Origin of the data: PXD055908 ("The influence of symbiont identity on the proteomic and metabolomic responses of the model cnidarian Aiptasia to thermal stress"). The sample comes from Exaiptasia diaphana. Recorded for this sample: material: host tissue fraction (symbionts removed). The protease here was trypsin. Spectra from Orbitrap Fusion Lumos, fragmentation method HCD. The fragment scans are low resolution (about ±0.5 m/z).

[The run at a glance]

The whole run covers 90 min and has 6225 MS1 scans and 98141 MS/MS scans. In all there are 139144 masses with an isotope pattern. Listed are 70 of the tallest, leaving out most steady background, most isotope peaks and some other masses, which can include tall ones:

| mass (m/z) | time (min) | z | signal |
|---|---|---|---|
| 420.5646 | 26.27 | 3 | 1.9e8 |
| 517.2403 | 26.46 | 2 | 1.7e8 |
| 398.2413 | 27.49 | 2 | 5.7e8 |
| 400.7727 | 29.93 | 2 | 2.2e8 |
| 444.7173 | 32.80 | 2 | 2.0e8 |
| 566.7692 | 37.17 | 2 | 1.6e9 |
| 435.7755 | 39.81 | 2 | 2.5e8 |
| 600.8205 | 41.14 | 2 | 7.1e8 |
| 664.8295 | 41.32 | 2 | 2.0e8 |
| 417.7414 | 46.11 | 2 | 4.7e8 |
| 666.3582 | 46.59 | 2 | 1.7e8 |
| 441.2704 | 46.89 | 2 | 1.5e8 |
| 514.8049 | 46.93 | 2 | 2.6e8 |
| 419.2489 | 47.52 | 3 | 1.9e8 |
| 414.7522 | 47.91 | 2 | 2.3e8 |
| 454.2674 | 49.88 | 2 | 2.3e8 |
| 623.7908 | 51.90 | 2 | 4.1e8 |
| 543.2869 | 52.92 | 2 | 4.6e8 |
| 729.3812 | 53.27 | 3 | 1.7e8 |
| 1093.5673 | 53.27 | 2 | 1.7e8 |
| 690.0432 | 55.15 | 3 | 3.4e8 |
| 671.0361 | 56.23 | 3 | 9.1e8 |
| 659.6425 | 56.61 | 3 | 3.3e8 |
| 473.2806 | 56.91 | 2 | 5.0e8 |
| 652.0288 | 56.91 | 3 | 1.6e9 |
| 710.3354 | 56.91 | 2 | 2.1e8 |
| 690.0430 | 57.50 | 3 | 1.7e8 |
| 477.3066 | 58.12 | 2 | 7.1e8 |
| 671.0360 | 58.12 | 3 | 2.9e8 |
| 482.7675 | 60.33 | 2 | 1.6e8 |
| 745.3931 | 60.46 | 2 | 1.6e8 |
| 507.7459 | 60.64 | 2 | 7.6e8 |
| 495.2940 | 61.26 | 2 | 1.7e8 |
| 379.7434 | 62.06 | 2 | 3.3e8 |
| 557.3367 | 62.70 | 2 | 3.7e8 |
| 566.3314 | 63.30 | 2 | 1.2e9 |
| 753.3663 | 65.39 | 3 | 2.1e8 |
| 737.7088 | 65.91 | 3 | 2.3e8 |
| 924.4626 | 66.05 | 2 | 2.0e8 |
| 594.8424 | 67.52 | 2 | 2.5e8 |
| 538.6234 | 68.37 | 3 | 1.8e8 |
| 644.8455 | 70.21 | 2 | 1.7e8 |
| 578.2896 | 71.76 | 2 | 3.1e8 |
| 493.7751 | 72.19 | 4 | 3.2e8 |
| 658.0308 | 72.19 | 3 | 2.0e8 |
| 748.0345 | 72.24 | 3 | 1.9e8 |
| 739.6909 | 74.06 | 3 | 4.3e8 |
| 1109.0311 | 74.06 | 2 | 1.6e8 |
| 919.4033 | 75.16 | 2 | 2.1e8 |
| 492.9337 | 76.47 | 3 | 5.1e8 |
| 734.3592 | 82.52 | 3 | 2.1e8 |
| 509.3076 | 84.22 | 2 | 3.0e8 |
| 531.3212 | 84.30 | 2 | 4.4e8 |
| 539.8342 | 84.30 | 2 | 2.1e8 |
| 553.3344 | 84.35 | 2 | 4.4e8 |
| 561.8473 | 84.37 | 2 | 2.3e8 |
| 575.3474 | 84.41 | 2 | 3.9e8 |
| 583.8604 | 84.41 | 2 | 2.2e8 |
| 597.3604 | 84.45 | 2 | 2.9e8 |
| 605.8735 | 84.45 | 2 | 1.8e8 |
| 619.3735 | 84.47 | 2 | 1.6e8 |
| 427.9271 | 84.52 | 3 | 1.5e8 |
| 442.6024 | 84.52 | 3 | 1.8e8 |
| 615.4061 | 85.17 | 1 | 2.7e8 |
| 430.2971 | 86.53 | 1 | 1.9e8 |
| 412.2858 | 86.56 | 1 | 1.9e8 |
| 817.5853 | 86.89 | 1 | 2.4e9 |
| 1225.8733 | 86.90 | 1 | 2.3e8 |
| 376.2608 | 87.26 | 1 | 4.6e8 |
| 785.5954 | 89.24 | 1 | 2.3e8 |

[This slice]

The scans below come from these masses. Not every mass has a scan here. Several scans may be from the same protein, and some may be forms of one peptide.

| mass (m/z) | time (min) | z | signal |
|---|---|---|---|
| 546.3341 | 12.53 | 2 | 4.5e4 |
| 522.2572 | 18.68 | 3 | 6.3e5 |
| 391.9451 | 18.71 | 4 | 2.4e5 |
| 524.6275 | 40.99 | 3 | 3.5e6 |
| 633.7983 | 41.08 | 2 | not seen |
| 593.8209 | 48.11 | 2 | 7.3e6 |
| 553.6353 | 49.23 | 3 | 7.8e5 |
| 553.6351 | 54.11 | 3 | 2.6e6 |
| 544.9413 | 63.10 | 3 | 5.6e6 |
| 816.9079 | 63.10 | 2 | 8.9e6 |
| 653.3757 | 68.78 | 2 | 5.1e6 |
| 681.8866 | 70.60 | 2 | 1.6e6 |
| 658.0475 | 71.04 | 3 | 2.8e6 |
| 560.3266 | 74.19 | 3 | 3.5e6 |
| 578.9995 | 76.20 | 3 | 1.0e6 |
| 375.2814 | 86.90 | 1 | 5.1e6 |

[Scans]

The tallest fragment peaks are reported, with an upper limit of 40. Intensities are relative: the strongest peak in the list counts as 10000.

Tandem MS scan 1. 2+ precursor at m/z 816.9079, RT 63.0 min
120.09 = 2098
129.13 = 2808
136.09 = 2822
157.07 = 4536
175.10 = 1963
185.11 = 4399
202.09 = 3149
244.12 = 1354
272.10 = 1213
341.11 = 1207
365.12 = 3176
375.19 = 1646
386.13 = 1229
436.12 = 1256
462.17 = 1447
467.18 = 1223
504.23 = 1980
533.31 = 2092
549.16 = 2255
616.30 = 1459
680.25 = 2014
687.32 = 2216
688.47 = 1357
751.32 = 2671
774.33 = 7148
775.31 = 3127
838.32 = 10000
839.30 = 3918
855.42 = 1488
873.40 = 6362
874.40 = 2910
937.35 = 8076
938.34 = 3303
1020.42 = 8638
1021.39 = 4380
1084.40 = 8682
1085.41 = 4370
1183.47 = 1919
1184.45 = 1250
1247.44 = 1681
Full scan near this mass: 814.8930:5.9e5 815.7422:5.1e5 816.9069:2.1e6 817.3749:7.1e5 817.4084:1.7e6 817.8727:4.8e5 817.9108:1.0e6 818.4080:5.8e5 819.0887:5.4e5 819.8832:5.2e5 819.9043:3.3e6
Explained peaks: y1 +R 175.10; y3 +SI 375.19; y4 +S 462.17; y5 +A 533.31; y6 +M[Oxidation] 680.25; y7 +A 751.32; y8 +S 838.32; y9 +V 937.35; y10 +F 1084.40; y11 +Y 1247.44; b2 +AI 185.11; b3 +S 272.10; b4 +N 386.13; b5 +Y 549.16; a2 157.07; a3 244.12; imm(F) 120.09; imm(Y) 136.09; y8 isotope 839.30; y9 isotope 938.34; y10 isotope 1085.41
Plausible peptides:
- AISNYFVSAM[Oxidation]ASSIR: 99%
Protein: Macro domain-containing protein (A0A913XVY8)

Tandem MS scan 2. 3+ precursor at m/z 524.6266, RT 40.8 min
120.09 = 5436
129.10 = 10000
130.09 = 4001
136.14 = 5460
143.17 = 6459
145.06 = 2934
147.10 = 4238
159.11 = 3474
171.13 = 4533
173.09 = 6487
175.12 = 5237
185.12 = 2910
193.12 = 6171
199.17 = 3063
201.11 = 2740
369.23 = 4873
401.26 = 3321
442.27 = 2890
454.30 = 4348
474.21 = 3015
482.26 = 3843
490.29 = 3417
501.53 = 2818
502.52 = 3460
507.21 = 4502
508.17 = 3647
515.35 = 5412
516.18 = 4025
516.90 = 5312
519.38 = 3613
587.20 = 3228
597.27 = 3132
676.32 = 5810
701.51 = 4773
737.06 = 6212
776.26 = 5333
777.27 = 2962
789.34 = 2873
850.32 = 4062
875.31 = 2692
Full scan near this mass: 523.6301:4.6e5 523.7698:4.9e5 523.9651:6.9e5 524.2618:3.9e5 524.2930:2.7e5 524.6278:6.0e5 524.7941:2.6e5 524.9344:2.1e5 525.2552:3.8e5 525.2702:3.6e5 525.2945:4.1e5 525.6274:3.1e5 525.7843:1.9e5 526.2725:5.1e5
Explained peaks: y1 +K 147.10; y4 +LTE 490.29; y6 +SV 676.32; y7 +I 789.34; y10++ +GEG 516.90; y14++ 701.51; y15++ +A 737.06; b2 +VA 171.13; b7 597.27; y1-H2O 129.10; a2 143.17
Plausible peptides:
- VASKGPGEGISVLTEK: 99%
Protein: Macro domain-containing protein (A0A913XVY8)

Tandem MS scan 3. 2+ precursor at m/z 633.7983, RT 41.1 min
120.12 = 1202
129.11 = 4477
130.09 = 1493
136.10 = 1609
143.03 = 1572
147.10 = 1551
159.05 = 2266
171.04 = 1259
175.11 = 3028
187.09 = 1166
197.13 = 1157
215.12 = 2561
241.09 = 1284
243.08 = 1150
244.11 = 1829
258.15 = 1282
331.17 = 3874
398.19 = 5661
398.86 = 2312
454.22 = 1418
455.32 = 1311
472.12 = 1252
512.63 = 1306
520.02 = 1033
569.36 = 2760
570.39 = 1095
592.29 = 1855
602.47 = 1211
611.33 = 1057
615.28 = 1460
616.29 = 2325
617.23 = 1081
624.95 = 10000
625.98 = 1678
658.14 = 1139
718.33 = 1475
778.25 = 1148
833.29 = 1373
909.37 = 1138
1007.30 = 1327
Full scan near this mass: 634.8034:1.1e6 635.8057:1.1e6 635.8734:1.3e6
Explained peaks: y1 +R 175.11; y2 +R 331.17; y5++ +WYD 398.19; y8++ +LND 569.36; b2 +EL 243.08; b4 +ND 472.12; b5 +W 658.14; y4-NH3 592.29; b4-H2O 454.22; a2 215.12; precursor-H2O++ 624.95; imm(Y) 136.10; imm(W) 159.05
Plausible peptides:
- ELNDWYDRR: 99%
Protein: Clathrin light chain (A0A913XW21)

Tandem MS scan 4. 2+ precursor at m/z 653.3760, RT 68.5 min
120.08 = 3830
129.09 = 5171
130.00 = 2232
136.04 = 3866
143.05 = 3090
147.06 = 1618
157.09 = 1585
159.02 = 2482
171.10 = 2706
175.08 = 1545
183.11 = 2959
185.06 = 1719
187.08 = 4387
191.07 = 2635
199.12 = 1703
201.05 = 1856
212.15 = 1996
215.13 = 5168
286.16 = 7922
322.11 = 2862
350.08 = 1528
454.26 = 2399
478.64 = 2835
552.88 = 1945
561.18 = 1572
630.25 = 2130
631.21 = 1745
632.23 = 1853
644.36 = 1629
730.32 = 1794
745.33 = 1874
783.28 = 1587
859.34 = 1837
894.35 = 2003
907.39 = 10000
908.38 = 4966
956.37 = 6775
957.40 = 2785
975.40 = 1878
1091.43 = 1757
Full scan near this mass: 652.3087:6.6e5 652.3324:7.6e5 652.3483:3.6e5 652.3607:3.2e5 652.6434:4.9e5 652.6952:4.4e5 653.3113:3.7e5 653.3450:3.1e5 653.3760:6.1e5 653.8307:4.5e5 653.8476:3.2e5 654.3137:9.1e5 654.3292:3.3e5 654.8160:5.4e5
Explained peaks: y1 +K 147.06; y9 907.39; y9++ 454.26; y11 +AI 1091.43; b2 +TL 215.13; b3 +A 286.16; y1-H2O 129.09; a2 187.08; precursor-H2O++ 644.36; imm(F) 120.08; y9 isotope 908.38
Plausible peptides:
- TLAIPSIGTGTFK: 90%
Protein: Macro domain-containing protein (A0A913XVY8)

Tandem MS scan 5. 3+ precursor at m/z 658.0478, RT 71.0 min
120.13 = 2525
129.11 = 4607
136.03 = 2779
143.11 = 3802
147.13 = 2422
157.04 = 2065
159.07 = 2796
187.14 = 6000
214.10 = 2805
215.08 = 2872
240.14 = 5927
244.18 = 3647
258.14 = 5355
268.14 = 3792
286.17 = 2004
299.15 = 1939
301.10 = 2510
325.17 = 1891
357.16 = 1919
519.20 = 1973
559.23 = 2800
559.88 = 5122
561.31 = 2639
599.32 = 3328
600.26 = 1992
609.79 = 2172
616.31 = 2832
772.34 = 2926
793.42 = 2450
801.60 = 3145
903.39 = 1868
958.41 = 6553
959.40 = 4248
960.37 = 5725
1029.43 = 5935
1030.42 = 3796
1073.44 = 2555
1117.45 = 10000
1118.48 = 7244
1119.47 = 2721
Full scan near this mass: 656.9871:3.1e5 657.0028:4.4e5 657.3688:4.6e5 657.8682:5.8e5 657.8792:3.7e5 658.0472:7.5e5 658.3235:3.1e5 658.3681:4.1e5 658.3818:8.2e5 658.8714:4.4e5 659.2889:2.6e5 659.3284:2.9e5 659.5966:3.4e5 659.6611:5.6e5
Explained peaks: y1 +K 147.13; y3++ +LL 187.14; y5 +PE 599.32; y6 +H[Carbamidomethyl] 793.42; y9 +PNI 1117.45; y9++ 559.23; y10++ +L 616.31; y15++ 801.60; y18++ +VTI 958.41; b2 +GV 157.04; b3 +T 258.14; b3-H2O 240.14; a2 or y1-H2O 129.11; y9 isotope 1118.48
Plausible peptides:
- GVTIASGGVLPNIH[Carbamidomethyl]PELLK: 75%
- something unlisted: 25%
Protein: Macro domain-containing protein (A0A913XVY8), if the peptide is right

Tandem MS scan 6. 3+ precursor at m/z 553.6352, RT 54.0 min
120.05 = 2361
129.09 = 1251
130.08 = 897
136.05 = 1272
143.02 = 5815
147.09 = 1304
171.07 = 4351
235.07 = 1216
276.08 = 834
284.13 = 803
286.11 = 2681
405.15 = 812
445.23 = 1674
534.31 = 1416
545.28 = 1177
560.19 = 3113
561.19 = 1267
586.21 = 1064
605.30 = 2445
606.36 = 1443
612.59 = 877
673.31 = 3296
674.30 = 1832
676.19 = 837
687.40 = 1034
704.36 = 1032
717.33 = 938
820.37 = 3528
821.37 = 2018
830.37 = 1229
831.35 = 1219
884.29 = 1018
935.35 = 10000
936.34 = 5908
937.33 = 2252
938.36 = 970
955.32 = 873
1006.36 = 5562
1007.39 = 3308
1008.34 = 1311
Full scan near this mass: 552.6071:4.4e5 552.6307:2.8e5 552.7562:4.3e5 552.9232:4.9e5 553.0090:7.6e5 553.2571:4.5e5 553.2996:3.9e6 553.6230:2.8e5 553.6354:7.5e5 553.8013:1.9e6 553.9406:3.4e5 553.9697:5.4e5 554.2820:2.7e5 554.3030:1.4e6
Explained peaks: y1 +K 147.09; y2 +H 284.13; y2++ 143.02; y7 884.29; y8 +A 955.32; b4 534.31; b5 +A 605.30; b6 +V 704.36; b8++ +AN 445.23; y1-H2O 129.09
Plausible peptides:
- H[Carbamidomethyl]ILLAVANDEELHK: 50%
- [Carbamidomethyl]-HILLAVANDEELHK: 15%
- something unlisted: 35%
Protein: Macro domain-containing protein (A0A913XVY8), if the peptide is right

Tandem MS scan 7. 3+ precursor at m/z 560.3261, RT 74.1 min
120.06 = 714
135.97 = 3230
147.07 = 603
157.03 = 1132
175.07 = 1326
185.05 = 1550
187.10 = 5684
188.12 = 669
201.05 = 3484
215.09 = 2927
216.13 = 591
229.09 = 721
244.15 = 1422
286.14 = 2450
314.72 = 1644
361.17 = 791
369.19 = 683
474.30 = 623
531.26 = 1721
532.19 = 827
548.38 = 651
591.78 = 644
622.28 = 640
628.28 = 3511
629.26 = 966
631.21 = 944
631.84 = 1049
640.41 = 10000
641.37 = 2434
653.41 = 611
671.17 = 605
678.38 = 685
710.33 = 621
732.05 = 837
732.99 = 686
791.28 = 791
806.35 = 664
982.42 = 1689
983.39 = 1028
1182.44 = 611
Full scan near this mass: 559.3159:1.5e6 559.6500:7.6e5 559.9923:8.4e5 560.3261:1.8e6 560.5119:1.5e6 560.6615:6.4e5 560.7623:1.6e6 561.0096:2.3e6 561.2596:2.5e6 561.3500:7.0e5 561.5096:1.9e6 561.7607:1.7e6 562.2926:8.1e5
Explained peaks: y1 +K 147.07; y2 +P 244.15; y9 982.42; y10++ +I 548.38; y11 +S 1182.44; y11++ 591.78; y12++ +P 640.41; b2 +TL 215.09; b3 +A 286.14; y7-H2O 806.35; b7-H2O 678.38; a2 187.10; y12-NH3++ or y12-H2O++ 631.84; imm(F) 120.06; y9 isotope 983.39
Plausible peptides:
- TLAIPSIGTGTFKFPK selected as M+1: 99%
Protein: Macro domain-containing protein (A0A913XVY8)

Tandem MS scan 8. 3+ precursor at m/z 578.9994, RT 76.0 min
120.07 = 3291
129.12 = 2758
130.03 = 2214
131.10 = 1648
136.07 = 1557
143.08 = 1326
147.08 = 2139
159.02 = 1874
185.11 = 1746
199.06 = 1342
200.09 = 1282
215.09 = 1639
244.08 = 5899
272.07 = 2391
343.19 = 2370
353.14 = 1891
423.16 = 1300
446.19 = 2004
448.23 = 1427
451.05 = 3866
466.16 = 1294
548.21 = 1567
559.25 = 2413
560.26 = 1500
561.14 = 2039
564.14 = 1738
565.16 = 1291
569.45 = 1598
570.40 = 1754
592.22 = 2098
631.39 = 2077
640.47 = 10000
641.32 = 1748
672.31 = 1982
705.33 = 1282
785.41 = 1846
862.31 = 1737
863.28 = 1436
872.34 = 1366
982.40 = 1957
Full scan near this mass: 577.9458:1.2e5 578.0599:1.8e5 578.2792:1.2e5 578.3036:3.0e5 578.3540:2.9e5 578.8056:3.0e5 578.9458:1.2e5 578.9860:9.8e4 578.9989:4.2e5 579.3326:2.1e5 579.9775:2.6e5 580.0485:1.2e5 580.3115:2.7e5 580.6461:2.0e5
Explained peaks: y1 +K 147.08; y2 +P 244.08; y9 982.40; y10++ +I 548.21; y11++ +S 592.22; y12++ +P 640.47; b1 +[Carbamidomethyl]-T 159.02; b2 +L 272.07; b3 +A 343.19; y1-H2O 129.12; y12-H2O++ 631.39; imm(F) 120.07
Plausible peptides:
- [Carbamidomethyl]-TLAIPSIGTGTFKFPK: 90%
Protein: Macro domain-containing protein (A0A913XVY8)

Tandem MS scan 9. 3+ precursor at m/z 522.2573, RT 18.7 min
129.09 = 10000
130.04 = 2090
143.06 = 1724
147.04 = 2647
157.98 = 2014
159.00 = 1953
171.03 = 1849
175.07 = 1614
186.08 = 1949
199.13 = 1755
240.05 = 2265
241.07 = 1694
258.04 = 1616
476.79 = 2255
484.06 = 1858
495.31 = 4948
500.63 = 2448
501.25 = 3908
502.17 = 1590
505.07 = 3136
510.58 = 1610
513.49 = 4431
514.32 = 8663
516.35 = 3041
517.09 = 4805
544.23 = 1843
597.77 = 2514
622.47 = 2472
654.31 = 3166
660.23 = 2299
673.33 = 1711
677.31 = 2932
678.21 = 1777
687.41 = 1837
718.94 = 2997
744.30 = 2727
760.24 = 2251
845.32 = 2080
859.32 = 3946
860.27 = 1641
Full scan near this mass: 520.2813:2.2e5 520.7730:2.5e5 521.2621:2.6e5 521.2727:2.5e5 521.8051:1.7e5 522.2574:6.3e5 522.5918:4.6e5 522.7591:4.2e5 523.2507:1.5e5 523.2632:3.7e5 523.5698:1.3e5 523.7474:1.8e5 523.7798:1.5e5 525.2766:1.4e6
Explained peaks: y1 +R 175.07; y5 677.31; y7++ +KM[Oxidation] 476.79; y9++ +LE 597.77; y10++ +L 654.31; y11++ +E 718.94; b2 +KE 258.04; b3++ +L 186.08; y4-H2O 544.23; y5-NH3 660.23; b2-H2O 240.05; b10-H2O++ 622.47; precursor-H2O+++ 516.35
Plausible peptides:
- KELLEKM[Oxidation]DEEER: 99%
Protein: Clathrin light chain (A0A913XW21)

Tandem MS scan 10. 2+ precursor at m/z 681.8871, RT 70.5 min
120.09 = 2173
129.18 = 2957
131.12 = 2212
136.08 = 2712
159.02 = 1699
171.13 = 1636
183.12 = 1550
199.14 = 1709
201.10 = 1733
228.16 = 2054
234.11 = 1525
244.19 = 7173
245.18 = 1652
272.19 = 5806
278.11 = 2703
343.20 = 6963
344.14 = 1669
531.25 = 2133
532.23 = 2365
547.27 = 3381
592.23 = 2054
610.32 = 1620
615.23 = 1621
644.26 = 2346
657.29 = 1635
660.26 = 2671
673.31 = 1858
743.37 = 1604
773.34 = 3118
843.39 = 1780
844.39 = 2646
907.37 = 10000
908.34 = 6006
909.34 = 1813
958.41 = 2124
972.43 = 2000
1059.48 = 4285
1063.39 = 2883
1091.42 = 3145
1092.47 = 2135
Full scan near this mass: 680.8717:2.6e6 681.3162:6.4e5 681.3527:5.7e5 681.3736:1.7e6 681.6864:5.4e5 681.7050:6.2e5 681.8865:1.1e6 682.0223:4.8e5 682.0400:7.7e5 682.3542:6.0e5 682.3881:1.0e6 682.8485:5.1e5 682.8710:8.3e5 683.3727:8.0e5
Explained peaks: y6 610.32; y9 +PSI 907.37; y11 +AI 1091.42; b1 +[Carbamidomethyl]-T 159.02; b2 +L 272.19; b3 +A 343.20; y1-H2O 129.18; y6-H2O 592.23; a1 131.12; a2 244.19; imm(F) 120.09; y9 isotope 908.34; y11 isotope 1092.47
Plausible peptides:
- [Carbamidomethyl]-TLAIPSIGTGTFK: 40%
- something unlisted: 60%
Protein: Macro domain-containing protein (A0A913XVY8), if the peptide is right

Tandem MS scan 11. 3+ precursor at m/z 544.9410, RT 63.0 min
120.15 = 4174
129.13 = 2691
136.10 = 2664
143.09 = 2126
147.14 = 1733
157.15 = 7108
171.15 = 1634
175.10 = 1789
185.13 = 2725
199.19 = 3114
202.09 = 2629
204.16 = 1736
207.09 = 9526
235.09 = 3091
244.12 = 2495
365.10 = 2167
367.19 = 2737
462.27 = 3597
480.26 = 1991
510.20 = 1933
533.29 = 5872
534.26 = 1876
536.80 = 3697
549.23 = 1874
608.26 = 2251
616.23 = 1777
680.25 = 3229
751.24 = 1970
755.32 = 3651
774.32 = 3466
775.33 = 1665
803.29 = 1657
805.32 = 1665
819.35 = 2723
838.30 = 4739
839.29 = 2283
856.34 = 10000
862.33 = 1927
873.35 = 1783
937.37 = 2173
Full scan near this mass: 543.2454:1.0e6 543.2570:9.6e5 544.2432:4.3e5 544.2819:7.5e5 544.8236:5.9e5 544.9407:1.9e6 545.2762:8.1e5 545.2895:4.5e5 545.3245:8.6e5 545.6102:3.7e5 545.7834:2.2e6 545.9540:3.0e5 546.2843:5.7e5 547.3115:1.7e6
Same neutral mass as scan 1, in a different charge state and at about the same time. The peaks in common include that scan's b5, y1, y4, y5, y6, y7, y8 and y9.
Explained peaks: y1 +R 175.10; y4 +SSI 462.27; y5 +A 533.29; y6 +M[Oxidation] 680.25; y7 +A 751.24; y8 +S 838.30; y9 +V 937.37; b2 +AI 185.13; b5 +SNY 549.23; y7-H2O++ 367.19; a3 244.12; a2 or y1-H2O 157.15; imm(F) 120.15; imm(Y) 136.10; y5 isotope 534.26; y8 isotope 839.29
Plausible peptides:
- AISNYFVSAM[Oxidation]ASSIR: 99%
Protein: Macro domain-containing protein (A0A913XVY8)

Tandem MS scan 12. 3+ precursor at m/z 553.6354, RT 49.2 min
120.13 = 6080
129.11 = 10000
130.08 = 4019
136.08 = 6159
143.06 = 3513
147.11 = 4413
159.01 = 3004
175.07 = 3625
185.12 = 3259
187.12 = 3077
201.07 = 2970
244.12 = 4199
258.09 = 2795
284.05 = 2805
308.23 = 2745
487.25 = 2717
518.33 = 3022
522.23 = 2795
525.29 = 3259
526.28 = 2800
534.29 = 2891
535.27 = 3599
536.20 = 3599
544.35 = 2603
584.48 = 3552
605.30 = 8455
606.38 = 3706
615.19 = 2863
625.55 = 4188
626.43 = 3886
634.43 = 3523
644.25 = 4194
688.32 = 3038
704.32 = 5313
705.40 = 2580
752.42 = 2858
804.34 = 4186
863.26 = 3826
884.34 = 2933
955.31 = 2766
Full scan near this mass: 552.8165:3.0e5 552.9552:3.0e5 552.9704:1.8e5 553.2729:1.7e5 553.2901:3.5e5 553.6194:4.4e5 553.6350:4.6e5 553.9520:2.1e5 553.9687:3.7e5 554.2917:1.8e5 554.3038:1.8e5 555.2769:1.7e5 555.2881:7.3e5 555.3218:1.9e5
Explained peaks: y1 +K 147.11; y2 +H 284.05; y7 884.34; y8 +A 955.31; b2 +H[Carbamidomethyl]I 308.23; b4 +LL 534.29; b5 +A 605.30; b6 +V 704.32; b12++ 688.32; y1-H2O 129.11; y6-H2O 752.42; b5 isotope 606.38; b6 isotope 705.40
Plausible peptides:
- H[Carbamidomethyl]ILLAVANDEELHK: 45%
- [Carbamidomethyl]-HILLAVANDEELHK: 25%
- something unlisted: 30%
Protein: Macro domain-containing protein (A0A913XVY8), if the peptide is right

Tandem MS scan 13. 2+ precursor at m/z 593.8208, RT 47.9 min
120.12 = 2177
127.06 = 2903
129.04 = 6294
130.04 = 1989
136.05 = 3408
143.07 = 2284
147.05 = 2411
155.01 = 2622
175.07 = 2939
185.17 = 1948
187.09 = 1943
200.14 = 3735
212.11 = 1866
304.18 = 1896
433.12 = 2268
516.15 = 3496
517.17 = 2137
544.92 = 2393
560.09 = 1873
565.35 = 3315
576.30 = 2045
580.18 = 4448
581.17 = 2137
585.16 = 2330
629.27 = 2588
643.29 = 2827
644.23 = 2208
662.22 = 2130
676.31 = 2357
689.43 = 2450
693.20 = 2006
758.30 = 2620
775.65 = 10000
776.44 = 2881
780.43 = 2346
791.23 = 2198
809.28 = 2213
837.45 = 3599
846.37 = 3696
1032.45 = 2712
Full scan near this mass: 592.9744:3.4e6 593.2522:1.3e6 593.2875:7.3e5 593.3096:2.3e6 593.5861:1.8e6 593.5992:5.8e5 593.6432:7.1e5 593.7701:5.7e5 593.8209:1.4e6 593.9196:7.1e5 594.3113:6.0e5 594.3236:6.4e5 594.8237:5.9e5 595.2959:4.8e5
Against scan 2, this peptide measures about 385.23 Da lighter. Recurring here: that scan's y1 and y6. Shifted by that mass: scan 2's b7 to 212.11 (b3 here).
Explained peaks: y1 +K 147.05; y6 676.31; y8 +GI 846.37; y10 +GE 1032.45; y11++ +P 565.35; b2 +GP 155.01; b3 +G 212.11; y1-H2O 129.04; b7-H2O 580.18; a2 127.06; b7-H2O isotope 581.17
Plausible peptides:
- GPGEGISVLTEK: 99%
Protein: Macro domain-containing protein (A0A913XVY8)

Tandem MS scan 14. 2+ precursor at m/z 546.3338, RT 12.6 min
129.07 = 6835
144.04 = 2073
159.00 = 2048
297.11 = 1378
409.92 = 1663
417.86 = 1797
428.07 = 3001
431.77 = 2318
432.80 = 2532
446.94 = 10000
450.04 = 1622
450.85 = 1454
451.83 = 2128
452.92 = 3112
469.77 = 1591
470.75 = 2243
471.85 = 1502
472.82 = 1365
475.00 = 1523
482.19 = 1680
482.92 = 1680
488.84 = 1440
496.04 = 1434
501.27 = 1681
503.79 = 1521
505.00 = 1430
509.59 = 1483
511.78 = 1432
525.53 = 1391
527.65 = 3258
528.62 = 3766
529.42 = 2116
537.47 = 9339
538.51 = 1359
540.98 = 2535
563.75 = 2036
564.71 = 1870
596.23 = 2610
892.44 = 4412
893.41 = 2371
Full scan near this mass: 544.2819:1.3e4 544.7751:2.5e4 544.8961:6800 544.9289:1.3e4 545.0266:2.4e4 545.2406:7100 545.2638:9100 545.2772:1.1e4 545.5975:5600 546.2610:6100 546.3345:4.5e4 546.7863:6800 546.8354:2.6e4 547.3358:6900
Explained peaks: y4 428.07; y6 +PA 596.23; y9 +PAK 892.44; y9++ 446.94; b3 +KAP 297.11; y1-H2O 129.07; y5-NH3 or y10++ 482.19; precursor-H2O++ 537.47; y9 isotope 893.41
Plausible peptides:
- KAPAKPAPPSK: 80%
- something unlisted: 20%
Protein: Macro domain-containing protein (A0A913XVY8), if the peptide is right

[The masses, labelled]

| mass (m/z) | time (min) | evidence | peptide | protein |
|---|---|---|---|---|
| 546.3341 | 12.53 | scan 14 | KAPAKPAPPSK (uncertain) | Macro domain-containing protein (A0A913XVY8), if the peptide is right |
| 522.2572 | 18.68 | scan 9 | KELLEKM[Oxidation]DEEER | Clathrin light chain (A0A913XW21) |
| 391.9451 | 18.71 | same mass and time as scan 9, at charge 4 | KELLEKM[Oxidation]DEEER | Clathrin light chain (A0A913XW21) |
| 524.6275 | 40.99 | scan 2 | VASKGPGEGISVLTEK | Macro domain-containing protein (A0A913XVY8) |
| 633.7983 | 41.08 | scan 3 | ELNDWYDRR | Clathrin light chain (A0A913XW21) |
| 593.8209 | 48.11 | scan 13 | GPGEGISVLTEK | Macro domain-containing protein (A0A913XVY8) |
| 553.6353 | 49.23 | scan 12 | H[Carbamidomethyl]ILLAVANDEELHK (only a guess) | Macro domain-containing protein (A0A913XVY8), if the peptide is right |
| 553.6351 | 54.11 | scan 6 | H[Carbamidomethyl]ILLAVANDEELHK (uncertain) | Macro domain-containing protein (A0A913XVY8), if the peptide is right |
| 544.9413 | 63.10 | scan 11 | AISNYFVSAM[Oxidation]ASSIR | Macro domain-containing protein (A0A913XVY8) |
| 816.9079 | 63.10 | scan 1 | AISNYFVSAM[Oxidation]ASSIR | Macro domain-containing protein (A0A913XVY8) |
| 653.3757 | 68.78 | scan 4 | TLAIPSIGTGTFK | Macro domain-containing protein (A0A913XVY8) |
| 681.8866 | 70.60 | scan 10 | [Carbamidomethyl]-TLAIPSIGTGTFK (only a guess) | Macro domain-containing protein (A0A913XVY8), if the peptide is right |
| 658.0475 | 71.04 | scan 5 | GVTIASGGVLPNIH[Carbamidomethyl]PELLK (uncertain) | Macro domain-containing protein (A0A913XVY8), if the peptide is right |
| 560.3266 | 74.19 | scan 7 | TLAIPSIGTGTFKFPK selected as M+1 | Macro domain-containing protein (A0A913XVY8) |
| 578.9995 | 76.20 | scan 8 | [Carbamidomethyl]-TLAIPSIGTGTFKFPK | Macro domain-containing protein (A0A913XVY8) |
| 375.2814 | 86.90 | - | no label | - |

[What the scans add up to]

- Scans 1, 2, 4, 7, 8, 11 and 13: 5 peptides of Macro domain-containing protein (A0A913XVY8). These scans cover residues 171-186, 305-320 and 330-344 of its 367 residues. Scans 5, 6, 10, 12 and 14 may belong here too.
- Scans 3 and 9: 2 peptides of Clathrin light chain (A0A913XW21). These scans cover residues 96-107 and 120-128 of its 198 residues.